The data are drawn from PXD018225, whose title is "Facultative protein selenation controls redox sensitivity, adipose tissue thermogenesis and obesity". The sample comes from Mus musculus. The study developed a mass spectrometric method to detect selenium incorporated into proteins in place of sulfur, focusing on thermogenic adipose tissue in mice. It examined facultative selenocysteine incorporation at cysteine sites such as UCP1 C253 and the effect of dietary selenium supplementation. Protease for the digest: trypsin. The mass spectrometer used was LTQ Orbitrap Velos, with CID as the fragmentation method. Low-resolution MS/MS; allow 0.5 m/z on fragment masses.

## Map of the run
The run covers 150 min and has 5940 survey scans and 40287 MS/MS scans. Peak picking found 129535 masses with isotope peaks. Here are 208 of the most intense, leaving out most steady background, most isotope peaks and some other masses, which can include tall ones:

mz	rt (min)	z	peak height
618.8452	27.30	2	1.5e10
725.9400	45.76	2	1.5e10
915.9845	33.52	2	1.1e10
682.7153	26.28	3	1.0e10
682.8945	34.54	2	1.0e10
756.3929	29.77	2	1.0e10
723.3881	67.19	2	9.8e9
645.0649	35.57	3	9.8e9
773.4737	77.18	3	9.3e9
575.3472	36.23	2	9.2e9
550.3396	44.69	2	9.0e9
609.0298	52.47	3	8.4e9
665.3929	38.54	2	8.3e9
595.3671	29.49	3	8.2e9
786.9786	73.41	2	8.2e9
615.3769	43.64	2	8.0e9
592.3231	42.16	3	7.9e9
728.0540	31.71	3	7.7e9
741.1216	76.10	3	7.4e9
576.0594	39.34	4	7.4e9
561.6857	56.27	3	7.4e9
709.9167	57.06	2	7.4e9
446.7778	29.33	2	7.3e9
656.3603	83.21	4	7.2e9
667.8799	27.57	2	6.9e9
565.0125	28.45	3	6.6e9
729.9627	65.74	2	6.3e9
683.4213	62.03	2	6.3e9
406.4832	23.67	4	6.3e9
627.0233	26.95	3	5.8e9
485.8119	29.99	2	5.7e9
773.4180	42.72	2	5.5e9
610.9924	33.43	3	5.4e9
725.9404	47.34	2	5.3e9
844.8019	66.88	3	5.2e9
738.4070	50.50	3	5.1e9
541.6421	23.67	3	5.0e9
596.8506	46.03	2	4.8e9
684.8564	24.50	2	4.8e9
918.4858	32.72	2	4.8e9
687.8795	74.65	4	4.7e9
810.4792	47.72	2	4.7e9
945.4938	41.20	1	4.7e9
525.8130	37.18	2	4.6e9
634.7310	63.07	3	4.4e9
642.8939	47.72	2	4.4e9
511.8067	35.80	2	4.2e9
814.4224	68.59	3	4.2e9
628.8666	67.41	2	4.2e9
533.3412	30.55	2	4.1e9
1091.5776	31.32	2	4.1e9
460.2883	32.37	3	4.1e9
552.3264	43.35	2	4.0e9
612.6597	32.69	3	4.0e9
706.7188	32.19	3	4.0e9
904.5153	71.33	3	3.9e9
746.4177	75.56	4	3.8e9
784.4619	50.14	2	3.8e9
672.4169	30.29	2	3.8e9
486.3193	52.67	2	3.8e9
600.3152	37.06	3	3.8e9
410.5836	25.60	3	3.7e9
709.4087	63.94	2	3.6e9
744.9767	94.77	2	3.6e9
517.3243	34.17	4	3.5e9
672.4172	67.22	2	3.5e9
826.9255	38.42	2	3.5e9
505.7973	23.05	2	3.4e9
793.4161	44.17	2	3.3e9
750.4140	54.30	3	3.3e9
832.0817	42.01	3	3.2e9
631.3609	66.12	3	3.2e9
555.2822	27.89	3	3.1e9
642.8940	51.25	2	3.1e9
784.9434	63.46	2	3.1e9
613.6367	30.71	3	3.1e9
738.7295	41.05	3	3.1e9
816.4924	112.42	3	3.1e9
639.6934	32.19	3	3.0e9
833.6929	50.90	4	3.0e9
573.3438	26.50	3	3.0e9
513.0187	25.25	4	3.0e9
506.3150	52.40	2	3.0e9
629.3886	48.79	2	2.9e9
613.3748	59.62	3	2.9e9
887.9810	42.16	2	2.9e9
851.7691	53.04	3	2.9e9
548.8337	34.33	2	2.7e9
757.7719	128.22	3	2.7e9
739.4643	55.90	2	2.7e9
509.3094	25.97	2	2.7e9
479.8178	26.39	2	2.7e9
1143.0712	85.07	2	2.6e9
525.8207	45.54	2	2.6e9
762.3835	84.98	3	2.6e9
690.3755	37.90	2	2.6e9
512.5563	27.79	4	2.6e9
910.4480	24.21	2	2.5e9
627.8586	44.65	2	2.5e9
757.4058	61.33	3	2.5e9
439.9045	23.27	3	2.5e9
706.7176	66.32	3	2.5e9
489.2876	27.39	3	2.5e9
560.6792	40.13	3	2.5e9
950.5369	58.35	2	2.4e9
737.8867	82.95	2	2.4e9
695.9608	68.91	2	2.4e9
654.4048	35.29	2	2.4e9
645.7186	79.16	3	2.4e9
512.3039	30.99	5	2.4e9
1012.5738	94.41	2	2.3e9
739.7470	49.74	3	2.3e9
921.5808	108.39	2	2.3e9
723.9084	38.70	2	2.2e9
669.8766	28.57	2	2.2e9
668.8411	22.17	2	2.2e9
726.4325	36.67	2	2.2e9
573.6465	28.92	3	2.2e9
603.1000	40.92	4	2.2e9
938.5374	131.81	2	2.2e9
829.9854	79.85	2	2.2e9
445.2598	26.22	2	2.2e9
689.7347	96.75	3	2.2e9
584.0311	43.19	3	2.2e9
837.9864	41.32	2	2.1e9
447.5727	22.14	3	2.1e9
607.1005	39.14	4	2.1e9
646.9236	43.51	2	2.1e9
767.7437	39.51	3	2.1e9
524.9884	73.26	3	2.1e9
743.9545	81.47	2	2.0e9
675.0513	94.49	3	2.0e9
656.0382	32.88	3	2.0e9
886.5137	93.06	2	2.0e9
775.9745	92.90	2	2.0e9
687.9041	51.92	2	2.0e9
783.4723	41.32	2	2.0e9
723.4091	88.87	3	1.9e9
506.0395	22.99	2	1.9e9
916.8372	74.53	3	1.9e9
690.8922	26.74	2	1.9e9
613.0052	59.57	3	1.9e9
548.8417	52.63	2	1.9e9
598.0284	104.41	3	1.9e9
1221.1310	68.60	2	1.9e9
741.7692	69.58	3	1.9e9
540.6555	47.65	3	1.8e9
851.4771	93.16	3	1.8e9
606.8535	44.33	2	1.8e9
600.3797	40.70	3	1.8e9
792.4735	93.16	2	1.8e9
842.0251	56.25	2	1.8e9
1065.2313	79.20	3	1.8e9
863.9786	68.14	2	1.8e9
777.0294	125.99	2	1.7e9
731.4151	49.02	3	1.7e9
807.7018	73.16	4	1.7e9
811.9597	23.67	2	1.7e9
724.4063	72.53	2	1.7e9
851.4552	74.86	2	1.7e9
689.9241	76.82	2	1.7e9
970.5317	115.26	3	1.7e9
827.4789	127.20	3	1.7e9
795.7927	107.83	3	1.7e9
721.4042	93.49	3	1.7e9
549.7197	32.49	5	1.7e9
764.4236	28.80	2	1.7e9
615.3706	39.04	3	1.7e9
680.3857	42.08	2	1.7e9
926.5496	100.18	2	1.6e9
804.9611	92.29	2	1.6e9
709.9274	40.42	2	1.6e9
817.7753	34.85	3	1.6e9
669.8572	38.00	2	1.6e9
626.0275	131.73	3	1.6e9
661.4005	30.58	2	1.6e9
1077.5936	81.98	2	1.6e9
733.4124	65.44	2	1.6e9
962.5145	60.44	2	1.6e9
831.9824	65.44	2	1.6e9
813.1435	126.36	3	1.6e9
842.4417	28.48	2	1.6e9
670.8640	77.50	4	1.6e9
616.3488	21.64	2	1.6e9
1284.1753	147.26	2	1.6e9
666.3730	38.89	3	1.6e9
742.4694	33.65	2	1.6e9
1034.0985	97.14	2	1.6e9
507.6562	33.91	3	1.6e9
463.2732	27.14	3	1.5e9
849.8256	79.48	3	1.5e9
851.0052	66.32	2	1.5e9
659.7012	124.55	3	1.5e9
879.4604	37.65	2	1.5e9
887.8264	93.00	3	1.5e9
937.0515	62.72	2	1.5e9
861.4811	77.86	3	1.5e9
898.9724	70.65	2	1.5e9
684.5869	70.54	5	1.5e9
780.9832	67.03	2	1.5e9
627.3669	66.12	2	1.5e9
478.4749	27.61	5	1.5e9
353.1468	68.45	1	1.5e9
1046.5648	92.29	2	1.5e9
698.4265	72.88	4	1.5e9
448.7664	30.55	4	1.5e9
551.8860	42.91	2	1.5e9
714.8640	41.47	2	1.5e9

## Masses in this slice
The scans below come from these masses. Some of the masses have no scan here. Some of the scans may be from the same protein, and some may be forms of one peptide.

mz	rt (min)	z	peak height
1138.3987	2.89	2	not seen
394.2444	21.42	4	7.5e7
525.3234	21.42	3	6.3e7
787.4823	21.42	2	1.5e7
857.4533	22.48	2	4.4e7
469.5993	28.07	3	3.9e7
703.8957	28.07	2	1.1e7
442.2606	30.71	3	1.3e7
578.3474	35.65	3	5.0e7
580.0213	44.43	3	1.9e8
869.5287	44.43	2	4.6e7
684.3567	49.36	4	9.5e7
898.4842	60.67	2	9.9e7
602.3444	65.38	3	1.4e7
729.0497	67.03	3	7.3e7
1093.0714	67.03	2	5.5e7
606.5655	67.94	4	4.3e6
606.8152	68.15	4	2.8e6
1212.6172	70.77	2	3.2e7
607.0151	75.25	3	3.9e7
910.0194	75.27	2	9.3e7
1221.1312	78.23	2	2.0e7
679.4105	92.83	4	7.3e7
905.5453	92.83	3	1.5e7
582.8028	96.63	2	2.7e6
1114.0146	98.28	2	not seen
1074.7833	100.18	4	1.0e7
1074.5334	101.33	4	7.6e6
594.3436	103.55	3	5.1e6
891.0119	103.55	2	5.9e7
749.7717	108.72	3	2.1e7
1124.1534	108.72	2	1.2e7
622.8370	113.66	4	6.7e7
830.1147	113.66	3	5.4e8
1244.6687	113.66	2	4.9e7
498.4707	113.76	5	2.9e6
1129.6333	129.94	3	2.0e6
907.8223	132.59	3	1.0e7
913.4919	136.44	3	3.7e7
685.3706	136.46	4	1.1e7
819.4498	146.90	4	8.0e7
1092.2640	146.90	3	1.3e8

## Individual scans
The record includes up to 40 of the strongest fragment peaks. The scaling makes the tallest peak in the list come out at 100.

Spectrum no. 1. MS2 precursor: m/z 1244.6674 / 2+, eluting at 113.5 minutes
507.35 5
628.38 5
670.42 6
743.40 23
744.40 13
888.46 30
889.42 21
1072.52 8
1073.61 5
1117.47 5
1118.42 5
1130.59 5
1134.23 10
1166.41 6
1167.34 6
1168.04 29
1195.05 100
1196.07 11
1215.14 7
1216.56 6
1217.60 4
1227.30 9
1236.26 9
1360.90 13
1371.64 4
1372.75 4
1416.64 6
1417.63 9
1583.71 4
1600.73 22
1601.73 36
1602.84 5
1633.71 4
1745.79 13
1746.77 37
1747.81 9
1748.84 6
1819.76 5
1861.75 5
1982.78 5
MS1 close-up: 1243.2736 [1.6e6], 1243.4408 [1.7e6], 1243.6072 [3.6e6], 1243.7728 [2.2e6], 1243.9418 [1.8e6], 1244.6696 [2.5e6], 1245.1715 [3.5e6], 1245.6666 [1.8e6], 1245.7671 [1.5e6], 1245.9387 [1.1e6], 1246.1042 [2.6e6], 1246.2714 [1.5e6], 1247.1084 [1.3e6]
Peak labels: 507.35 = y2 +MK[TMT6plex]; 670.42 = y3 +Y; 888.46 = y5 +FA; 1117.47 = y7 +ND; 1216.56 = y8 +V; 1416.64 = y10 +SI; 1745.79 = y13 +LSE; 628.38 = b3 +[TMT6plex]-RLE; 743.40 = b4 +D; 1072.52 = b7 +LSE; 1371.64 = b10 +SIV; 1600.73 = b12 +ND; 1583.71 = b12-NH3; 744.40 = b4 13C; 889.42 = y5 13C; 1073.61 = b7 13C; 1217.60 = y8 13C
Proposed peptide: [TMT6plex]-RLEDLSESIVNDFAYMK[TMT6plex]
How sure: near certain
From: Transmembrane emp24 domain-containing protein 10 (Tmed10, Q9D1D4)

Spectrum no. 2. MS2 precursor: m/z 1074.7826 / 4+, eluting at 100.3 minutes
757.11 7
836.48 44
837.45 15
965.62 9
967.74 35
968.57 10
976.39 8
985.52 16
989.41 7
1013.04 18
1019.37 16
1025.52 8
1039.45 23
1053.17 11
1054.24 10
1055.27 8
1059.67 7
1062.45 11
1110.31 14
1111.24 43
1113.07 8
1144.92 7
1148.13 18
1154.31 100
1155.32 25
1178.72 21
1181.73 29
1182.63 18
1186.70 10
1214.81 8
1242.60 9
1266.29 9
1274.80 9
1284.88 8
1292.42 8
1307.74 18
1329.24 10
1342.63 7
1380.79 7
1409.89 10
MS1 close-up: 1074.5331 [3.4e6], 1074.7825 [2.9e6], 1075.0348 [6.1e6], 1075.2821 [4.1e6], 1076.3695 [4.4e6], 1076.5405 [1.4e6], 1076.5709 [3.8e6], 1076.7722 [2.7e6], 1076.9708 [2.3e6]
Peak labels: 836.48 = y5; 965.62 = y6 +E; 1342.63 = y9 +TFE; 967.74 = y14^2; 1110.31 = y16^2 +GC[Nethylmaleimide]; 1178.72 = y17^2 +H; 1025.52 = b7; 1284.88 = b10 +AST; 1039.45 = b16^2; 1181.73 = b18^2 +GC[Nethylmaleimide]; 1111.24 = b26^3; 1154.31 = b27^3 +E; 1380.79 = b11-H2O; 837.45 = y5 13C
Proposed peptide: [TMT6plex]-EVMSVSYASTNLEWLHGC[Nethylmaleimide]PPPYHTFEEPTYVK[TMT6plex] isolated at M+1
How sure: very likely
From: Cytochrome c oxidase subunit 1 (Mtco1, P00397)

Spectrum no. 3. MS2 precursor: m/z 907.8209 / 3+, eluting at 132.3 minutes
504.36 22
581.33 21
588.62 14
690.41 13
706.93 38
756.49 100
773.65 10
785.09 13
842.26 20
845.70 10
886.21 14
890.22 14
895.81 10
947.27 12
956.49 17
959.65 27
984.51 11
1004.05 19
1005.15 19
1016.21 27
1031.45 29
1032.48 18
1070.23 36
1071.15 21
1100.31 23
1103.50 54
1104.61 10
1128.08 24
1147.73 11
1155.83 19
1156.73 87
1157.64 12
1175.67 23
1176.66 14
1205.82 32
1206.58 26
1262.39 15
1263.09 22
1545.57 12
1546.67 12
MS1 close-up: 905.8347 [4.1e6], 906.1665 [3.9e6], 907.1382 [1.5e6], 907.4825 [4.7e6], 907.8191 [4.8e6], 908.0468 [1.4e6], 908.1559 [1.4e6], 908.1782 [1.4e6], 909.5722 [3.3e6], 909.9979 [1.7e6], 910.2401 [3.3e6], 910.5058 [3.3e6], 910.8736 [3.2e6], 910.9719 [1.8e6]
Peak labels: 504.36 = y2 +QK[TMT6plex]; 690.41 = y4 +SV; 1175.67 = y8; 588.62 = y8^2; 895.81 = y14^2; 1031.45 = b7; 1546.67 = b12; 773.65 = b12^2; 1032.48 = b7 13C; 1176.66 = y8 13C
Proposed peptide: [TMT6plex]-DMDLIDVN[Ammonia-loss]EAFAPQFLSVQK[TMT6plex]
How sure: long shot
From: 3-ketoacyl-CoA thiolase, mitochondrial (Acaa2, Q8BWT1), if the peptide is right

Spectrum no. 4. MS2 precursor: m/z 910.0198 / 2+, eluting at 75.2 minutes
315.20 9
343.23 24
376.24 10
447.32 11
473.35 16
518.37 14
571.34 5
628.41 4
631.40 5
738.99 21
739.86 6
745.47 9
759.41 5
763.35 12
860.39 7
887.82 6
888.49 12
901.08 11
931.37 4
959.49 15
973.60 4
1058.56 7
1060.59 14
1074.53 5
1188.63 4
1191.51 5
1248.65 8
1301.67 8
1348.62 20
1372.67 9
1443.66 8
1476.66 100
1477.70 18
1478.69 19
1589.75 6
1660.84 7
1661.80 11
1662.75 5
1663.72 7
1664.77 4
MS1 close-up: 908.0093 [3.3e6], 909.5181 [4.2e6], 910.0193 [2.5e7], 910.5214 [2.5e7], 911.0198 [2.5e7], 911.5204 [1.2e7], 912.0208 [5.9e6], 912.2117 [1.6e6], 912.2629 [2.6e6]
Peak labels: 376.24 = y1 +K[TMT6plex]; 447.32 = y2 +A; 518.37 = y3 +A; 631.40 = y4 +L; 745.47 = y5 +N; 888.49 = y6 +E[Methyl]; 959.49 = y7 +A; 1060.59 = y8 +T; 1191.51 = y9 +M; 1248.65 = y10 +G; 1476.66 = y12 +PM; 738.99 = y12^2; 343.23 = b1 +[TMT6plex]-L; 571.34 = b3 +PM; 628.41 = b4 +G; 759.41 = b5 +M; 860.39 = b6 +T; 931.37 = b7 +A; 1074.53 = b8 +E[Methyl]; 1188.63 = b9 +N; 1301.67 = b10 +L; 1372.67 = b11 +A; 1443.66 = b12 +A; 315.20 = a1; 901.08 = parent-H2O^2; 1477.70 = y12 13C
Proposed peptide: [TMT6plex]-LPMGMTAE[Methyl]NLAAK[TMT6plex]
How sure: very likely
From: 3-ketoacyl-CoA thiolase, mitochondrial (Acaa2, Q8BWT1)

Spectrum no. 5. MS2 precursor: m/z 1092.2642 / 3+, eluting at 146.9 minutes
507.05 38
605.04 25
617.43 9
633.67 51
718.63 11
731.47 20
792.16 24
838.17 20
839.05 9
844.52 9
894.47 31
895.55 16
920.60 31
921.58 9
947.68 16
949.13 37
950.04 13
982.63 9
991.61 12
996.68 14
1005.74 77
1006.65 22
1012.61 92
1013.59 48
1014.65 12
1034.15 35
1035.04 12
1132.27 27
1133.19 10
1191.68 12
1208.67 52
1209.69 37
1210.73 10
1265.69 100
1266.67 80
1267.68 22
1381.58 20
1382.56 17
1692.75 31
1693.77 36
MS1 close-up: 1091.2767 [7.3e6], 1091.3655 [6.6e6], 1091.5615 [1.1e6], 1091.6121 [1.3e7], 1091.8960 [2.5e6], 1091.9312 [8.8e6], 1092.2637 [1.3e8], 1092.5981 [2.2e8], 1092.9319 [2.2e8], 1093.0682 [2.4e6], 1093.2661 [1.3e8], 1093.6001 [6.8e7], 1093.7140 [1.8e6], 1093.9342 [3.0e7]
Peak labels: 617.43 = y4; 731.47 = y5 +N; 844.52 = y6 +I; 1012.61 = y8 +PA; 507.05 = y8^2; 1208.67 = y10 +PV; 605.04 = y10^2; 1265.69 = y11 +G; 718.63 = y13^2 +GI; 792.16 = y14^2 +M[Oxidation]; 947.68 = y17^2 +PTI; 894.47 = b6; 1381.58 = b10; 1692.75 = b13 +PTI; 920.60 = b14^2 +M[Oxidation]; 949.13 = b15^2 +G; 1005.74 = b16^2 +I; 1034.15 = b17^2 +G; 1132.27 = b19^2 +PV; 633.67 = y11^2 or b9^2; 895.55 = b6 13C; 1013.59 = y8 13C; 1209.69 = y10 13C; 1382.56 = b10 13C; 1693.77 = b13 13C
Proposed peptide: [TMT6plex]-VVGYFVSGC[Nethylmaleimide]DPTIM[Oxidation]GIGPVPAINGALK[TMT6plex]
How sure: very likely
From: 3-ketoacyl-CoA thiolase, mitochondrial (Acaa2, Q8BWT1)

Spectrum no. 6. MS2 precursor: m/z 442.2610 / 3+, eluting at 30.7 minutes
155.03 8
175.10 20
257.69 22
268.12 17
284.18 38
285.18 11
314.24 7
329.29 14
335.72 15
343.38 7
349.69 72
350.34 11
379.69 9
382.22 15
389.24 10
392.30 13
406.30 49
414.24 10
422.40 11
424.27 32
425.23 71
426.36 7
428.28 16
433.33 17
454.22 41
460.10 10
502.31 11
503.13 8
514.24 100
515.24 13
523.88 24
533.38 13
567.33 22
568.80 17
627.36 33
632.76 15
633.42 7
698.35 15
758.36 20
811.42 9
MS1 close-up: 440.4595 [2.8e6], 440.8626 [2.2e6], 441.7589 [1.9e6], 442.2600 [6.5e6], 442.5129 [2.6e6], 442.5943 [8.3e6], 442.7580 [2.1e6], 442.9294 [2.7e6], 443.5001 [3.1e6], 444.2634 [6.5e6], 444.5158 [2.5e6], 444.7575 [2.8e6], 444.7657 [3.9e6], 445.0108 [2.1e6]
Peak labels: 175.10 = y1 +R; 514.24 = y4 +PLE; 257.69 = y4^2; 627.36 = y5 +L; 314.24 = y5^2; 758.36 = y6 +M; 379.69 = y6^2; 454.22 = b2 +[TMT6plex]-SH; 567.33 = b3 +L; 284.18 = b3^2; 698.35 = b4 +M; 349.69 = b4^2; 811.42 = b5 +L; 406.30 = b5^2; 502.31 = b7-H2O^2; 515.24 = y4 13C
Proposed peptide: [TMT6plex]-SHLMLPLER
How sure: near certain
From: Inactive rhomboid protein 1 (Rhbdf1, Q6PIX5)

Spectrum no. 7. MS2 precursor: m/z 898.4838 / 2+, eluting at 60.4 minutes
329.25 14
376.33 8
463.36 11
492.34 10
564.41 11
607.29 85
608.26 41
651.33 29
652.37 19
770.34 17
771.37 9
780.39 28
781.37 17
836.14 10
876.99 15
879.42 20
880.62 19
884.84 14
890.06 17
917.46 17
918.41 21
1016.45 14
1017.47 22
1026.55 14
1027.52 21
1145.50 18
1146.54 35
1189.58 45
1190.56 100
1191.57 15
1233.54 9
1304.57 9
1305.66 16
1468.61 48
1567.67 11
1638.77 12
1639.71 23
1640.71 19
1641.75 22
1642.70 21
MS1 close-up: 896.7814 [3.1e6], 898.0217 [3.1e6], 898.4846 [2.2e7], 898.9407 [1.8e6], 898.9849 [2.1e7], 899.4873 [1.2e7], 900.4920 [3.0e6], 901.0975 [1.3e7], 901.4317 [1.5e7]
Peak labels: 376.33 = y1 +K[TMT6plex]; 463.36 = y2 +S; 564.41 = y3 +T; 651.33 = y4 +S; 780.39 = y5 +E; 879.42 = y6 +V; 1026.55 = y7 +F; 1189.58 = y8 +Y; 1304.57 = y9 +D; 329.25 = b1 +[TMT6plex]-V; 492.34 = b2 +Y; 607.29 = b3 +D; 770.34 = b4 +Y; 917.46 = b5 +F; 1016.45 = b6 +V; 1145.50 = b7 +E; 608.26 = b3 13C; 771.37 = b4 13C; 781.37 = y5 13C
Proposed peptide: [TMT6plex]-VYDYFVESTSK[TMT6plex]
How sure: near certain
From: Kelch domain-containing protein 7A (Klhdc7a, A2APT9)

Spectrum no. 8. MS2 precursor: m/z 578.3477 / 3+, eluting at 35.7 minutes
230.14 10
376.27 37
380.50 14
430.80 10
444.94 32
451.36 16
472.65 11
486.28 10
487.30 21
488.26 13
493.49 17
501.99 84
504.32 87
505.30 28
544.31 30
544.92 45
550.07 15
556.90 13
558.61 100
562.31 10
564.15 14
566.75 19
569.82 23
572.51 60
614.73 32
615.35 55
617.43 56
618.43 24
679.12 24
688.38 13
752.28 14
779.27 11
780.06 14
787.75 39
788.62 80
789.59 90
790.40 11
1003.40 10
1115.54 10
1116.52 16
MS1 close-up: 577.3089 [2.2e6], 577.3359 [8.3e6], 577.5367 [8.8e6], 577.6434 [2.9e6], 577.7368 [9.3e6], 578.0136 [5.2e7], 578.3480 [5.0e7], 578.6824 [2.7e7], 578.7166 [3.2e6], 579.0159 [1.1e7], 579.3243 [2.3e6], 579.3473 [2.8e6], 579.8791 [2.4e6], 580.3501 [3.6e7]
Peak labels: 376.27 = y1 +K[TMT6plex]; 504.32 = y2 +Q; 617.43 = y3 +I; 380.50 = b4^2; 444.94 = b5^2 +E; 501.99 = b6^2 +N; 1115.54 = b7 +I; 558.61 = b7^2; 614.73 = b8^2 +I; 679.12 = b9^2 +Q; 486.28 = y2-H2O; 487.30 = y6^2 or y2-NH3; 505.30 = y2 13C; 618.43 = y3 13C
Proposed peptide: [TMT6plex]-IRMEENIIQK[TMT6plex] isolated at M+1
How sure: very likely
From: Kelch domain-containing protein 7A (Klhdc7a, A2APT9)

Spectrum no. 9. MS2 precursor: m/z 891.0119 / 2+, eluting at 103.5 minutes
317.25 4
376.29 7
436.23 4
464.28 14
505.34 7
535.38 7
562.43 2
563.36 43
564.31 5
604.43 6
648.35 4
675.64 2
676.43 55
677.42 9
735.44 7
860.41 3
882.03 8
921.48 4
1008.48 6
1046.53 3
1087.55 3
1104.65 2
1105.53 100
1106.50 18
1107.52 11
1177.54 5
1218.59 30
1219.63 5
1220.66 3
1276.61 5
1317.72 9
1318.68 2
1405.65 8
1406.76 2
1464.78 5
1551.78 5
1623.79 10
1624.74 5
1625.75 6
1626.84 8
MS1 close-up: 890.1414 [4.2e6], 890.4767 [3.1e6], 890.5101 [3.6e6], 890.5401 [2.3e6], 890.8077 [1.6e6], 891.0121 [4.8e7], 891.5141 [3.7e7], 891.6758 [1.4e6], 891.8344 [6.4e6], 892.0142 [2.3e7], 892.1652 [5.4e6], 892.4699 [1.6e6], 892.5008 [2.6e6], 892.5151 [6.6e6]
Peak labels: 376.29 = y1 +K[TMT6plex]; 505.34 = y2 +E; 604.43 = y3 +V; 735.44 = y4 +M; 921.48 = y5 +W; 1008.48 = y6 +S; 1105.53 = y7 +P; 1218.59 = y8 +L; 1317.72 = y9 +V; 1464.78 = y10 +F; 317.25 = b1 +[TMT6plex]-S; 464.28 = b2 +F; 563.36 = b3 +V; 676.43 = b4 +L; 860.41 = b6 +PS; 1046.53 = b7 +W; 1177.54 = b8 +M; 1276.61 = b9 +V; 1405.65 = b10 +E; 1087.55 = y7-H2O; 436.23 = a2; 535.38 = a3; 648.35 = a4; 882.03 = parent-H2O^2; 564.31 = b3 13C; 677.42 = b4 13C; 1106.50 = y7 13C; 1219.63 = y8 13C; 1318.68 = y9 13C; 1406.76 = b10 13C
Proposed peptide: [TMT6plex]-SFVLPSWMVEK[TMT6plex]
How sure: near certain
From: Deoxynucleotidyltransferase terminal-interacting protein 1 (Dnttip1, Q99LB0)

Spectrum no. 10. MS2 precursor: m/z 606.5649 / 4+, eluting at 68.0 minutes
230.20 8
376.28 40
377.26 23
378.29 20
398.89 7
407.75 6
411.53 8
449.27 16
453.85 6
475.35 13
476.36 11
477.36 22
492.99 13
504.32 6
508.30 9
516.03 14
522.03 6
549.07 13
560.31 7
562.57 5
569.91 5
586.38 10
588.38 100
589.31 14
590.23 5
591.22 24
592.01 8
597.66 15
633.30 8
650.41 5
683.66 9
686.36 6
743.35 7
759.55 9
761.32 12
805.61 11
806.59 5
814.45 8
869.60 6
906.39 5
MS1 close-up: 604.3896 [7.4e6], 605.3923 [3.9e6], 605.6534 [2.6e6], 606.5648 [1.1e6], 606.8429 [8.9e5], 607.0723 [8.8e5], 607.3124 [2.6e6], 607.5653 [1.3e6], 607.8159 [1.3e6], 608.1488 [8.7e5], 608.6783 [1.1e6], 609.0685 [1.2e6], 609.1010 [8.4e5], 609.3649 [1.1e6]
Peak labels: no assignments
Proposed peptide: no confident match

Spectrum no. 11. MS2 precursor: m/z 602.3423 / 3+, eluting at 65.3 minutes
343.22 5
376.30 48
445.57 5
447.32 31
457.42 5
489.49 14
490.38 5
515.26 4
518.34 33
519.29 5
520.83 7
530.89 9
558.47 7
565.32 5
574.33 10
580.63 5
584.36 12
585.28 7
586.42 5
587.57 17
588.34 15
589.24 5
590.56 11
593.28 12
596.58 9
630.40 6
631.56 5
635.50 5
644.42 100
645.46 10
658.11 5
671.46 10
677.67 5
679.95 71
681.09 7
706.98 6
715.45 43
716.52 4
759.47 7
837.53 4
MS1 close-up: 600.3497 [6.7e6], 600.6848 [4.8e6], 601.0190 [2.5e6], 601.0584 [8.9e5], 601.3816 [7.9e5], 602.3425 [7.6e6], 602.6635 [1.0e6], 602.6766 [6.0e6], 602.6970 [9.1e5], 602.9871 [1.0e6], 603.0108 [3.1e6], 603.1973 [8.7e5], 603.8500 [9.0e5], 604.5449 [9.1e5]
Relative to scan 4, the neutral mass is about 14.02 Da lighter. The peaks in common include that scan's b1, b5, y1, y2 and y3.
Peak labels: 376.30 = y1 +K[TMT6plex]; 447.32 = y2 +A; 518.34 = y3 +A; 343.22 = b1 +[TMT6plex]-L; 759.47 = b5; 530.89 = b8^2 +TAE; 587.57 = b9^2 +N; 644.42 = b10^2 +L; 679.95 = b11^2 +A; 715.45 = b12^2 +A; 596.58 = parent-H2O^3; 519.29 = y3 13C
Proposed peptide: [TMT6plex]-LPMGMTAENLAAK[TMT6plex]
How sure: near certain
From: 3-ketoacyl-CoA thiolase, mitochondrial (Acaa2, Q8BWT1)

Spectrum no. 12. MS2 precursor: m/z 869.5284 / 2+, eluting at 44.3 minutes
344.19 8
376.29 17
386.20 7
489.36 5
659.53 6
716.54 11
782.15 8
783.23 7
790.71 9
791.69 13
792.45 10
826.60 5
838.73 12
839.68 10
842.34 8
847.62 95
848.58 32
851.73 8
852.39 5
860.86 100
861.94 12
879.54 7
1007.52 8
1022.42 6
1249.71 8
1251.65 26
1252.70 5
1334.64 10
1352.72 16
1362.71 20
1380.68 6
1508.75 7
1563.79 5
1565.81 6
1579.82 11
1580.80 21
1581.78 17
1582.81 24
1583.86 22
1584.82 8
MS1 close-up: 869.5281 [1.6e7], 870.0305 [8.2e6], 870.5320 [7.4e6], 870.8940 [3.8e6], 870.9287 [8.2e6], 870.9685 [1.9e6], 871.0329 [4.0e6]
Peak labels: 376.29 = y1 +K[TMT6plex]; 489.36 = y2 +L; 659.53 = y4 +GL; 716.54 = y5 +G; 879.54 = y6 +Y; 1007.52 = y8 +GA; 1251.65 = y10 +PF; 1352.72 = y11 +T; 386.20 = b1 +[TMT6plex]-R; 1022.42 = b7; 1249.71 = b10 +GGL; 1362.71 = b11 +L; 842.34 = b6-NH3; 1334.64 = y11-H2O or a11; 860.86 = parent-H2O^2; 1252.70 = y10 13C
Proposed peptide: [TMT6plex]-RTPFGAYGGLLK[TMT6plex]
How sure: near certain
From: 3-ketoacyl-CoA thiolase, mitochondrial (Acaa2, Q8BWT1)

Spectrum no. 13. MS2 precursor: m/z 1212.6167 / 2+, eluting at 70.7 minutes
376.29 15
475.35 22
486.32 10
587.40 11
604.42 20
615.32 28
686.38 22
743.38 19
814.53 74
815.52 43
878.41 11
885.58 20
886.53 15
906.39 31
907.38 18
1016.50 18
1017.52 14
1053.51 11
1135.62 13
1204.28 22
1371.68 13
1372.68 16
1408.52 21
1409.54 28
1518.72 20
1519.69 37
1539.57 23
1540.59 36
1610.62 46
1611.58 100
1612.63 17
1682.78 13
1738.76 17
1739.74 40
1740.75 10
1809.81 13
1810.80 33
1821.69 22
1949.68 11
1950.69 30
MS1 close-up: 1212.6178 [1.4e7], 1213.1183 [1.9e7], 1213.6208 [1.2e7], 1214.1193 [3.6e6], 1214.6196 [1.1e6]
Peak labels: 376.29 = y1 +K[TMT6plex]; 475.35 = y2 +V; 604.42 = y3 +E; 814.53 = y5 +PI; 885.58 = y6 +A; 1016.50 = y7 +M; 1371.68 = y10 +N[Ammonia-loss]EE; 1518.72 = y11 +F; 1738.76 = y13 +GY; 1809.81 = y14 +A; 486.32 = b3 +[TMT6plex]-AAN; 615.32 = b4 +E; 686.38 = b5 +A; 743.38 = b6 +G; 906.39 = b7 +Y; 1053.51 = b8 +F; 1408.52 = b11 +N[Ammonia-loss]EE; 1539.57 = b12 +M; 1610.62 = b13 +A; 878.41 = a7; 587.40 = a4 or y3-NH3; 815.52 = y5 13C; 886.53 = y6 13C; 907.38 = b7 13C; 1017.52 = y7 13C
Proposed peptide: [TMT6plex]-AANEAGYFN[Ammonia-loss]EEMAPIEVK[TMT6plex]
How sure: likely
From: 3-ketoacyl-CoA thiolase, mitochondrial (Acaa2, Q8BWT1), if the peptide is right

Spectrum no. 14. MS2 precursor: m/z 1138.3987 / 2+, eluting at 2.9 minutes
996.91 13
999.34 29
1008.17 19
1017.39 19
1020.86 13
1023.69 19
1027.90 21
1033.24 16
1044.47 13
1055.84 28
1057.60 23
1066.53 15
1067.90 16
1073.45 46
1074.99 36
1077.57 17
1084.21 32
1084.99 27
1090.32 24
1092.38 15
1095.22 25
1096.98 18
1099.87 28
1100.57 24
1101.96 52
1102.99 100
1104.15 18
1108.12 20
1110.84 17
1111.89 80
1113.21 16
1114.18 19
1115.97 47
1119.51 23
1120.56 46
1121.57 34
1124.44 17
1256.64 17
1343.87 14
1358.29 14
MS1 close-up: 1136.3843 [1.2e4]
Peak labels: no assignments
Proposed peptide: not identified

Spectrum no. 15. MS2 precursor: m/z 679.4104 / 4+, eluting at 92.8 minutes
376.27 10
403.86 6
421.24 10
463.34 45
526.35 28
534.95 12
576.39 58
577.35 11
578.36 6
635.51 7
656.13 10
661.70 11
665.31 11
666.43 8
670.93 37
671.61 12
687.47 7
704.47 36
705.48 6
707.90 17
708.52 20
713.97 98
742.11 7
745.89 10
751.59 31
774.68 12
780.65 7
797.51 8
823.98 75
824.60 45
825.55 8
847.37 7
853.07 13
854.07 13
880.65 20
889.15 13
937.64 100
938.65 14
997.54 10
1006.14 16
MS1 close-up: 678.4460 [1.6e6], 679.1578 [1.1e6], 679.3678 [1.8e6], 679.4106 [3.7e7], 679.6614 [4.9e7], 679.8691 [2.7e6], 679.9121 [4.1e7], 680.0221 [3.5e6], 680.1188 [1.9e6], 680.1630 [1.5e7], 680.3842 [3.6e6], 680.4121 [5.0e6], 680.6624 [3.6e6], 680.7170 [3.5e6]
Peak labels: 376.27 = y1 +K[TMT6plex]; 463.34 = y2 +S; 576.39 = y3 +I; 704.47 = y4 +Q; 421.24 = y5^2 +H; 534.95 = y7^2 +LN; 797.51 = y12^2; 854.07 = y13^2 +I; 823.98 = b14^2; 880.65 = b15^2 +L; 937.64 = b16^2 +N; 1006.14 = b17^2 +H; 751.59 = b19^3 +QI; 687.47 = y4-NH3; 713.97 = b18^3 or b12-H2O^2; 577.35 = y3 13C; 705.48 = y4 13C
Proposed peptide: [TMT6plex]-QGGLGPIRIPLLSDLNHQISK[TMT6plex]
How sure: near certain
From: Peroxiredoxin-4 (Prdx4, O08807)

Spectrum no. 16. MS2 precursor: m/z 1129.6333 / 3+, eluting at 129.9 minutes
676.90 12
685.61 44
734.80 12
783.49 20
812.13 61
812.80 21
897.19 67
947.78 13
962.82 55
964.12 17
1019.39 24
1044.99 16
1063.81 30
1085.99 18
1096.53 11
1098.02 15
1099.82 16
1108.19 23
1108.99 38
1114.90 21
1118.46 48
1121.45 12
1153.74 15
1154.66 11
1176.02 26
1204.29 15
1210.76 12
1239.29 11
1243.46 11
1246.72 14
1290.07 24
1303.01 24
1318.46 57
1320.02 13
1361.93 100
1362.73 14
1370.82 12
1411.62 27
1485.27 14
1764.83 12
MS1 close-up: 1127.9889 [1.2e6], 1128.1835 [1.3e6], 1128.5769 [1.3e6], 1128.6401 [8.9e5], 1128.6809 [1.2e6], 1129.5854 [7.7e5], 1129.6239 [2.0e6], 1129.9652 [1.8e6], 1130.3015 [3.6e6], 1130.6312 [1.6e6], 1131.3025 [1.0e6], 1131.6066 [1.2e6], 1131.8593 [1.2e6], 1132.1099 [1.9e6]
Peak labels: 685.61 = y9^2; 783.49 = y11^2 +PV; 812.13 = y12^2 +G; 897.19 = y14^2 +GI; 962.82 = y15^2 +M; 1118.46 = y18^2 +PTI; 1176.02 = y19^2 +D; 1290.07 = y20^2 +C[Nethylmaleimide]; 1318.46 = y21^2 +G; 1361.93 = y22^2 +S; 1411.62 = y23^2 +V; 1485.27 = y24^2 +F; 1063.81 = y26^3 +GY; 1764.83 = b16; 1019.39 = y16^2 or b9-H2O
Proposed peptide: VVGYFVSGC[Nethylmaleimide]DPTIMGIGPVPAINGALK[TMT6plex]K[TMT6plex]
How sure: near certain
From: 3-ketoacyl-CoA thiolase, mitochondrial (Acaa2, Q8BWT1)

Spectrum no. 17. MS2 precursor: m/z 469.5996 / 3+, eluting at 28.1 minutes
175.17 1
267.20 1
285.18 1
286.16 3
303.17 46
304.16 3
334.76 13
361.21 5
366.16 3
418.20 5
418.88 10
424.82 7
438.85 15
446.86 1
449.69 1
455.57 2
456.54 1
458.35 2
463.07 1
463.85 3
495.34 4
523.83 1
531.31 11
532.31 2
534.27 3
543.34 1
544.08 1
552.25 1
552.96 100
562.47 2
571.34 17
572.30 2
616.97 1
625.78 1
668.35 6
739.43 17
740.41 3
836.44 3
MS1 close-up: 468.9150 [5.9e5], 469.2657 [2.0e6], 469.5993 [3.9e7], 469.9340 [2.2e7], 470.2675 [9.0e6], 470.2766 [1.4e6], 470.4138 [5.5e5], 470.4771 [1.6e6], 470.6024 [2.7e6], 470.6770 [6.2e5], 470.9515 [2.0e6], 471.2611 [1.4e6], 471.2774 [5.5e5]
Peak labels: 303.17 = y2 +QR; 418.20 = y3 +D; 531.31 = y4 +L; 334.76 = y5^2 +H; 836.44 = y7 +PA; 418.88 = y7^2; 571.34 = b3 +[TMT6plex]-MPL; 438.85 = b6^2 +PAH; 495.34 = b7^2 +L; 552.96 = b8^2 +D; 739.43 = y6 or b5; 463.85 = parent-H2O^3; 532.31 = y4 13C; 572.30 = b3 13C
Proposed peptide: [TMT6plex]-MPLPAHLDQR
How sure: near certain
From: Kelch domain-containing protein 7A (Klhdc7a, A2APT9)

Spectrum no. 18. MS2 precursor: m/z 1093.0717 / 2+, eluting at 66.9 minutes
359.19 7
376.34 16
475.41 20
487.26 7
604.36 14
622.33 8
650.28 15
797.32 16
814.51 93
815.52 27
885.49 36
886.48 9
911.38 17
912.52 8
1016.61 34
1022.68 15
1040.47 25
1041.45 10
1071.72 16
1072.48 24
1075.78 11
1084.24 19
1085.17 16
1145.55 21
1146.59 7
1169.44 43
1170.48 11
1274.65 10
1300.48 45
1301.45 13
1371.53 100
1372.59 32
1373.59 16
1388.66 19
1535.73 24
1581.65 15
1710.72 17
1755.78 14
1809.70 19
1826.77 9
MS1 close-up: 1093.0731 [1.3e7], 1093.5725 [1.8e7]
Peak labels: 376.34 = y1 +K[TMT6plex]; 475.41 = y2 +V; 604.36 = y3 +E; 814.51 = y5 +PI; 885.49 = y6 +A; 1016.61 = y7 +M; 1145.55 = y8 +E; 1274.65 = y9 +E; 1388.66 = y10 +N; 1535.73 = y11 +F; 1755.78 = y13 +GY; 1826.77 = y14 +A; 487.26 = b3 +[TMT6plex]-EAG; 650.28 = b4 +Y; 797.32 = b5 +F; 911.38 = b6 +N; 1040.47 = b7 +E; 1169.44 = b8 +E; 1300.48 = b9 +M; 1371.53 = b10 +A; 1581.65 = b12 +PI; 1710.72 = b13 +E; 1809.70 = b14 +V; 622.33 = a4; 1084.24 = parent-H2O^2; 815.52 = y5 13C; 886.48 = y6 13C; 912.52 = b6 13C; 1041.45 = b7 13C; 1146.59 = y8 13C; 1170.48 = b8 13C; 1301.45 = b9 13C; 1372.59 = b10 13C
Proposed peptide: [TMT6plex]-EAGYFNEEMAPIEVK[TMT6plex]
How sure: near certain
From: 3-ketoacyl-CoA thiolase, mitochondrial (Acaa2, Q8BWT1)

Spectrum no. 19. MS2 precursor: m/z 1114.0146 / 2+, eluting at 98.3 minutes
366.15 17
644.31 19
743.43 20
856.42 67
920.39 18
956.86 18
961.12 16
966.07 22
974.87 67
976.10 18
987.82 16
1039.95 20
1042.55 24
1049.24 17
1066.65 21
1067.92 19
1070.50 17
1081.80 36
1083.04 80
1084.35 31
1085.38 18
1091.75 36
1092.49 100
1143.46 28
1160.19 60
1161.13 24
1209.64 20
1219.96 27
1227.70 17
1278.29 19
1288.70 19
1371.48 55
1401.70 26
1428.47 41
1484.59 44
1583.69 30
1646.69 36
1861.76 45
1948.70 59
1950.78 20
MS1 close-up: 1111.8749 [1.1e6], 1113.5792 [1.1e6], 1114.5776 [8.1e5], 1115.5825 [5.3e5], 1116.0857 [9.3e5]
Peak labels: 366.15 = y3 +SPY; 1143.46 = y11; 1371.48 = y12 +C[Nethylmaleimide]; 1484.59 = y13 +L; 1583.69 = y14 +V; 644.31 = b4; 743.43 = b5 +V; 856.42 = b6 +L; 1084.35 = b7 +C[Nethylmaleimide]; 1428.47 = b11; 1646.69 = b13 +SM; 1861.76 = b15 +SQ; 1948.70 = b16 +S; 1066.65 = b7-H2O; 1085.38 = b7 13C
Proposed peptide: [TMT6plex]-DAEVVLC[Nethylmaleimide]GGTESMSQSPY
How sure: very likely
From: 3-ketoacyl-CoA thiolase, mitochondrial (Acaa2, Q8BWT1)

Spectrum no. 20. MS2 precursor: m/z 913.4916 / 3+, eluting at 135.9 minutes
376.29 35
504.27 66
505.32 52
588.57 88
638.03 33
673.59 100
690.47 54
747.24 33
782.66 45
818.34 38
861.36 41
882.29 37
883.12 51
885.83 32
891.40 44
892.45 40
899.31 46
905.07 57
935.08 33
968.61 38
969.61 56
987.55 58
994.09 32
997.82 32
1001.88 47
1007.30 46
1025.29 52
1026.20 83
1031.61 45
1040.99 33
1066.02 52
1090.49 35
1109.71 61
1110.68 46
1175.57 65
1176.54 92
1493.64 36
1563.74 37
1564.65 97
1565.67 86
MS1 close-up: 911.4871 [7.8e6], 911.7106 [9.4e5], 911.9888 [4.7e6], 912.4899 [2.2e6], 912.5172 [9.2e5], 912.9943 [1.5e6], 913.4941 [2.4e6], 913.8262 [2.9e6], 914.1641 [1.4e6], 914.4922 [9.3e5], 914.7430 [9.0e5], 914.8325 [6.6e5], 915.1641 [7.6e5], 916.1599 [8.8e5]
Peak labels: 376.29 = y1 +K[TMT6plex]; 504.27 = y2 +Q; 690.47 = y4 +SV; 1175.57 = y8; 588.57 = y8^2; 1031.61 = b7; 673.59 = b10^2 +NEA; 747.24 = b11^2 +F; 1563.74 = b12 +A; 782.66 = b12^2; 968.61 = b15^2 +PQF; 1025.29 = b16^2 +L
Proposed peptide: [TMT6plex]-DMDLIDVNEAFAPQFLSVQK[TMT6plex]
How sure: very likely
From: 3-ketoacyl-CoA thiolase, mitochondrial (Acaa2, Q8BWT1)

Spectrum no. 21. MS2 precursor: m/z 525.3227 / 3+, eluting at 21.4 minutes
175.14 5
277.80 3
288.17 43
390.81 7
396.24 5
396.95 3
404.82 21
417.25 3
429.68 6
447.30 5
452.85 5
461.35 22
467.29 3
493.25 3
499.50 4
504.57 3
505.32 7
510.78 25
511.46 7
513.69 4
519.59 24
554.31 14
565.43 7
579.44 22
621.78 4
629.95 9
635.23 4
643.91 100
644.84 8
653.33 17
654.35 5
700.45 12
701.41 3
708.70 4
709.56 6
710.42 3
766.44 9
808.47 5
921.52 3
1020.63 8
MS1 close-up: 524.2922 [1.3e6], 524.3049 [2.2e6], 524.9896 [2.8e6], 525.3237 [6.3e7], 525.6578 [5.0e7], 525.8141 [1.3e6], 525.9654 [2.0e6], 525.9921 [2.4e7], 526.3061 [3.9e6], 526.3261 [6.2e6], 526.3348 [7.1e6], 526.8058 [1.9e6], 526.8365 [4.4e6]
Peak labels: 175.14 = y1 +R; 288.17 = y2 +L; 417.25 = y3 +E; 554.31 = y4 +H; 277.80 = y4^2; 653.33 = y5 +V; 766.44 = y6 +L; 808.47 = b5; 404.82 = b5^2; 921.52 = b6 +L; 461.35 = b6^2; 1020.63 = b7 +V; 510.78 = b7^2; 579.44 = b8^2 +H; 643.91 = b9^2 +E; 700.45 = b10^2 +L; 519.59 = parent-H2O^3
Proposed peptide: [TMT6plex]-RITAHLVHELR
How sure: near certain
From: 3-ketoacyl-CoA thiolase, mitochondrial (Acaa2, Q8BWT1)

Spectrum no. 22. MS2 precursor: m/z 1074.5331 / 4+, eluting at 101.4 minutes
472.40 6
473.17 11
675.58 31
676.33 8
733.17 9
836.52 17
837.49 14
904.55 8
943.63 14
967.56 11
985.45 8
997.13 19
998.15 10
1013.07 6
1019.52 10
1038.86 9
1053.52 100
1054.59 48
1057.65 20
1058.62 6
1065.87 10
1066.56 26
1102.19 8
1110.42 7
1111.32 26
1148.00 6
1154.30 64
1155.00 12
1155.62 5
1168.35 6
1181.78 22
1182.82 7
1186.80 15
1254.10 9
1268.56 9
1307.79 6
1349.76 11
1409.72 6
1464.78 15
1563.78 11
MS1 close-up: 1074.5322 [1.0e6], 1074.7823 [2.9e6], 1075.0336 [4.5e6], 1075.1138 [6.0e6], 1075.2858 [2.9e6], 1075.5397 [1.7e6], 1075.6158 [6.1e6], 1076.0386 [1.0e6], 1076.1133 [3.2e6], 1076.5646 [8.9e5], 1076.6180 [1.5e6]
Peak labels: 836.52 = y5; 967.56 = y14^2; 1110.42 = y16^2 +GC[Nethylmaleimide]; 676.33 = b4; 1181.78 = b18^2; 985.45 = b23^3; 1154.30 = b27^3; 1168.35 = y27-H2O^3; 1155.62 = a9
Proposed peptide: [TMT6plex]-EVMSVSYASTNLEWLHGC[Nethylmaleimide]PPPYHTFEEPTYVK[TMT6plex]
How sure: toss-up
From: Cytochrome c oxidase subunit 1 (Mtco1, P00397), if the peptide is right

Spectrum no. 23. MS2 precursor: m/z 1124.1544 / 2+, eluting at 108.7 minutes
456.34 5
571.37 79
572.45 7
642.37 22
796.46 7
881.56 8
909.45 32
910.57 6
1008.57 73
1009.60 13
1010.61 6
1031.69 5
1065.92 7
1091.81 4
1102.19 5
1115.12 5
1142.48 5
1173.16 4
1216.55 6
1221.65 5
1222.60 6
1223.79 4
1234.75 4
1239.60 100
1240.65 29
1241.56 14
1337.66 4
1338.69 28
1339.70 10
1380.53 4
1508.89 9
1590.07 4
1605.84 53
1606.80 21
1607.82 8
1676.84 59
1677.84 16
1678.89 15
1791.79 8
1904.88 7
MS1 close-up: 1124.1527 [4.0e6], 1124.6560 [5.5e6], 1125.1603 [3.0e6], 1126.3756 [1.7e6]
Peak labels: 1142.48 = y11; 1239.60 = y12 +P; 1338.69 = y13 +V; 1508.89 = y15 +GI; 1605.84 = y16 +P; 1676.84 = y17 +A; 1791.79 = y18 +D; 1904.88 = y19 +L; 456.34 = b2 +[TMT6plex]-LL; 571.37 = b3 +D; 642.37 = b4 +A; 796.46 = b6 +PG; 909.45 = b7 +I; 1008.57 = b8 +V; 1221.65 = y12-H2O; 1222.60 = y12-NH3; 881.56 = a7; 1115.12 = parent-H2O^2; 572.45 = b3 13C; 910.57 = b7 13C; 1009.60 = b8 13C; 1223.79 = y12-NH3 13C; 1240.65 = y12 13C; 1339.70 = y13 13C; 1606.80 = y16 13C; 1677.84 = y17 13C
Proposed peptide: [TMT6plex]-LLDAPGIVPGPNSEVGTILR
How sure: near certain
From: Guanine nucleotide-binding protein-like 3-like protein (Gnl3l, Q6PGG6)

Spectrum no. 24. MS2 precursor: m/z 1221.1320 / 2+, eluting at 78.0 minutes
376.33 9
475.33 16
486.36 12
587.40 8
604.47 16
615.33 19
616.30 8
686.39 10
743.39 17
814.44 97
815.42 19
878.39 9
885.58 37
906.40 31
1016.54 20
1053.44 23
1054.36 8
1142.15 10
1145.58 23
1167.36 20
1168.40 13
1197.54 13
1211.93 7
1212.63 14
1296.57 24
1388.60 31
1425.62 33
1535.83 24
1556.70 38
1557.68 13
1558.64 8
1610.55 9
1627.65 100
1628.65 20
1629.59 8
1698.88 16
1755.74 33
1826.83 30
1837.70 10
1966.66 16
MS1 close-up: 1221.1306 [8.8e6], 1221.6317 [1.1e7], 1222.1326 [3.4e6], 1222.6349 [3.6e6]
Against scan 18, the neutral mass is about 256.12 Da heavier. Recurring here: that scan's y5, y6, y7, y8, y10, y11, y13 and y14. Moved by the same mass: that scan's b3 to 743.39 (b6 here), b4 to 906.40 (b7 here), b5 to 1053.44 (b8 here), b7 to 1296.57 (b10 here), b8 to 1425.62 (b11 here).
Peak labels: 376.33 = y1 +K[TMT6plex]; 475.33 = y2 +V; 604.47 = y3 +E; 814.44 = y5 +PI; 885.58 = y6 +A; 1016.54 = y7 +M; 1145.58 = y8 +E; 1388.60 = y10 +NE; 1535.83 = y11 +F; 1698.88 = y12 +Y; 1755.74 = y13 +G; 1826.83 = y14 +A; 486.36 = b3 +[TMT6plex]-AAN; 615.33 = b4 +E; 686.39 = b5 +A; 743.39 = b6 +G; 906.40 = b7 +Y; 1053.44 = b8 +F; 1296.57 = b10 +NE; 1425.62 = b11 +E; 1556.70 = b12 +M; 1627.65 = b13 +A; 1837.70 = b15 +PI; 587.40 = y3-NH3 or a4; 878.39 = a7 or y13^2; 1211.93 = parent-H2O^2; 616.30 = b4 13C; 815.42 = y5 13C; 1054.36 = b8 13C; 1557.68 = b12 13C; 1628.65 = b13 13C
Proposed peptide: [TMT6plex]-AANEAGYFNEEMAPIEVK[TMT6plex]
How sure: near certain
From: 3-ketoacyl-CoA thiolase, mitochondrial (Acaa2, Q8BWT1)

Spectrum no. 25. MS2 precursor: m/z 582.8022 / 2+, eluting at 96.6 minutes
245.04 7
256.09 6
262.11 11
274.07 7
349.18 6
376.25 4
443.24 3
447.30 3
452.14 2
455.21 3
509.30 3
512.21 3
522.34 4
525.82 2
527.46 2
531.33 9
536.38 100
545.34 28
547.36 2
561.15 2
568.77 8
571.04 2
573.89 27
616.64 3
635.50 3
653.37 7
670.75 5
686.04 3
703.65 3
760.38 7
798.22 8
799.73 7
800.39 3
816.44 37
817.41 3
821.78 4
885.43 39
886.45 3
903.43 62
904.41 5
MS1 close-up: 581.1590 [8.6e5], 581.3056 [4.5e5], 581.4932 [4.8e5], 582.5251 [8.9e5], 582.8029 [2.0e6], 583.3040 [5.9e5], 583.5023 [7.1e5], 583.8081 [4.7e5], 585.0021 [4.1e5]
Peak labels: 262.11 = y2 +WG; 349.18 = y3 +S; 512.21 = y4 +Y; 653.37 = b3 +[TMT6plex]-IYF; 816.44 = b4 +Y; 903.43 = b5 +S; 635.50 = b3-H2O; 885.43 = b5-H2O; 573.89 = parent-H2O^2; 817.41 = b4 13C; 886.45 = b5-H2O 13C; 904.41 = b5 13C
Proposed peptide: [TMT6plex]-IYFYSWG
How sure: toss-up
From: Peroxisomal membrane protein PEX16 (Pex16, Q91XC9), if the peptide is right

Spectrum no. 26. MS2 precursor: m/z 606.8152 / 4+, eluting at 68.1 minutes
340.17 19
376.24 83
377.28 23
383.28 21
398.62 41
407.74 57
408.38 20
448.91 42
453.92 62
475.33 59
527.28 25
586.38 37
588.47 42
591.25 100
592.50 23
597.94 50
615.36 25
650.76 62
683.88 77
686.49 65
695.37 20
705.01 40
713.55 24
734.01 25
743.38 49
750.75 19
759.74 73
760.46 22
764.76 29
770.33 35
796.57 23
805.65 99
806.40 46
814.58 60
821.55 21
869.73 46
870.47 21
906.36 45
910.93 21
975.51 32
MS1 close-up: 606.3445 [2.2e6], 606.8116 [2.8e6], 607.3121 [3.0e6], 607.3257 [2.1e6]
Peak labels: 376.24 = y1 +K[TMT6plex]; 475.33 = y2 +V; 814.58 = y5 +PIE; 407.74 = y5^2; 686.49 = y10^2; 759.74 = y11^2 +F; 869.73 = y13^2 +GY; 615.36 = b4; 743.38 = b6 +AG; 906.36 = b7 +Y; 527.28 = b8^2 +F; 705.01 = b11^2 +N[Ammonia-loss]EE; 770.33 = b12^2 +M; 805.65 = b13^2 +A; 910.93 = b15^2 +PI; 975.51 = b16^2 +E; 377.28 = y1 13C
Proposed peptide: [TMT6plex]-AANEAGYFN[Ammonia-loss]EEMAPIEVK[TMT6plex]
How sure: long shot
From: 3-ketoacyl-CoA thiolase, mitochondrial (Acaa2, Q8BWT1), if the peptide is right

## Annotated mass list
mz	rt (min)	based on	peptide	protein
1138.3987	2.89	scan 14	unknown	-
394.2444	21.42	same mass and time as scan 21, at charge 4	[TMT6plex]-RITAHLVHELR	Acaa2
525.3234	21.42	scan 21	[TMT6plex]-RITAHLVHELR	Acaa2
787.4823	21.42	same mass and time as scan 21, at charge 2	[TMT6plex]-RITAHLVHELR	Acaa2
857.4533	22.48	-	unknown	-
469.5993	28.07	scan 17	[TMT6plex]-MPLPAHLDQR	Klhdc7a
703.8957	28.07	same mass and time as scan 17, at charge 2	[TMT6plex]-MPLPAHLDQR	Klhdc7a
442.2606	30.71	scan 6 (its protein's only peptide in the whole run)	[TMT6plex]-SHLMLPLER	Rhbdf1 (rests on one peptide)
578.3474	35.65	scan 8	[TMT6plex]-IRMEENIIQK[TMT6plex] isolated at M+1	Klhdc7a
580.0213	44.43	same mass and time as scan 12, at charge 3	[TMT6plex]-RTPFGAYGGLLK[TMT6plex]	Acaa2
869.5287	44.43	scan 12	[TMT6plex]-RTPFGAYGGLLK[TMT6plex]	Acaa2
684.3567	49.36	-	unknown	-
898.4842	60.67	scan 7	[TMT6plex]-VYDYFVESTSK[TMT6plex]	Klhdc7a
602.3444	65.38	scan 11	[TMT6plex]-LPMGMTAENLAAK[TMT6plex]	Acaa2
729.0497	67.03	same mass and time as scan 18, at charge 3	[TMT6plex]-EAGYFNEEMAPIEVK[TMT6plex]	Acaa2
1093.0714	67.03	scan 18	[TMT6plex]-EAGYFNEEMAPIEVK[TMT6plex]	Acaa2
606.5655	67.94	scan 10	unknown	-
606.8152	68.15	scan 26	[TMT6plex]-AANEAGYFN[Ammonia-loss]EEMAPIEVK[TMT6plex] (only a guess)	Acaa2, if the peptide is right
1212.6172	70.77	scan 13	[TMT6plex]-AANEAGYFN[Ammonia-loss]EEMAPIEVK[TMT6plex] (uncertain)	Acaa2, if the peptide is right
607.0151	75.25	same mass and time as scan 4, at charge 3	[TMT6plex]-LPMGMTAE[Methyl]NLAAK[TMT6plex]	Acaa2
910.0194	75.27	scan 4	[TMT6plex]-LPMGMTAE[Methyl]NLAAK[TMT6plex]	Acaa2
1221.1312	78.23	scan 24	[TMT6plex]-AANEAGYFNEEMAPIEVK[TMT6plex]	Acaa2
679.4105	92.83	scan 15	[TMT6plex]-QGGLGPIRIPLLSDLNHQISK[TMT6plex]	Prdx4
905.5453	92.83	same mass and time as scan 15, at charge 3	[TMT6plex]-QGGLGPIRIPLLSDLNHQISK[TMT6plex]	Prdx4
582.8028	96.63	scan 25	[TMT6plex]-IYFYSWG (uncertain)	Pex16, if the peptide is right
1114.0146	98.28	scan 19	[TMT6plex]-DAEVVLC[Nethylmaleimide]GGTESMSQSPY	Acaa2
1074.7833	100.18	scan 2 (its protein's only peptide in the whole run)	[TMT6plex]-EVMSVSYASTNLEWLHGC[Nethylmaleimide]PPPYHTFEEPTYVK[TMT6plex] isolated at M+1	Mtco1 (rests on one peptide)
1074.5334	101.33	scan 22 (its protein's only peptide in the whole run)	[TMT6plex]-EVMSVSYASTNLEWLHGC[Nethylmaleimide]PPPYHTFEEPTYVK[TMT6plex] (uncertain)	Mtco1, if the peptide is right (rests on one peptide)
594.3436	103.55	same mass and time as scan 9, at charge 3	[TMT6plex]-SFVLPSWMVEK[TMT6plex]	Dnttip1
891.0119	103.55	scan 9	[TMT6plex]-SFVLPSWMVEK[TMT6plex]	Dnttip1
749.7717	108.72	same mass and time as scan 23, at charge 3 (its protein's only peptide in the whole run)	[TMT6plex]-LLDAPGIVPGPNSEVGTILR	Gnl3l (rests on one peptide)
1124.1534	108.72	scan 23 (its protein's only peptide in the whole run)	[TMT6plex]-LLDAPGIVPGPNSEVGTILR	Gnl3l (rests on one peptide)
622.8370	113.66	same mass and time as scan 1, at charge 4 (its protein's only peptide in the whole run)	[TMT6plex]-RLEDLSESIVNDFAYMK[TMT6plex]	Tmed10 (rests on one peptide)
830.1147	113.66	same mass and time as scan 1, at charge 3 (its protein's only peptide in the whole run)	[TMT6plex]-RLEDLSESIVNDFAYMK[TMT6plex]	Tmed10 (rests on one peptide)
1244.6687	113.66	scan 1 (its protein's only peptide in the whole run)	[TMT6plex]-RLEDLSESIVNDFAYMK[TMT6plex]	Tmed10 (rests on one peptide)
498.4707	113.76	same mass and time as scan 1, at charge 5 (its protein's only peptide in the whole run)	[TMT6plex]-RLEDLSESIVNDFAYMK[TMT6plex]	Tmed10 (rests on one peptide)
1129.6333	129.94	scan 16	VVGYFVSGC[Nethylmaleimide]DPTIMGIGPVPAINGALK[TMT6plex]K[TMT6plex]	Acaa2
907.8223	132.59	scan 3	[TMT6plex]-DMDLIDVN[Ammonia-loss]EAFAPQFLSVQK[TMT6plex] (only a guess)	Acaa2, if the peptide is right
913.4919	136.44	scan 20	[TMT6plex]-DMDLIDVNEAFAPQFLSVQK[TMT6plex]	Acaa2
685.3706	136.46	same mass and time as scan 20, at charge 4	[TMT6plex]-DMDLIDVNEAFAPQFLSVQK[TMT6plex]	Acaa2
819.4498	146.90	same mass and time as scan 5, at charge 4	[TMT6plex]-VVGYFVSGC[Nethylmaleimide]DPTIM[Oxidation]GIGPVPAINGALK[TMT6plex]	Acaa2
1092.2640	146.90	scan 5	[TMT6plex]-VVGYFVSGC[Nethylmaleimide]DPTIM[Oxidation]GIGPVPAINGALK[TMT6plex]	Acaa2

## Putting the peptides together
- Scans 4, 5, 11, 12, 16, 18, 19, 20, 21 and 24: 9 peptides of 3-ketoacyl-CoA thiolase, mitochondrial (Acaa2, Q8BWT1). These scans cover residues 14-25, 110-127, 159-171, 192-209, 279-306, 313-332 and 360-370 of its 397 residues. Scans 3, 13 and 26 may belong here too.
- Scans 7, 8 and 17: 3 peptides of Kelch domain-containing protein 7A (Klhdc7a, A2APT9). These scans cover residues 267-276, 286-296 and 380-389 of its 773 residues.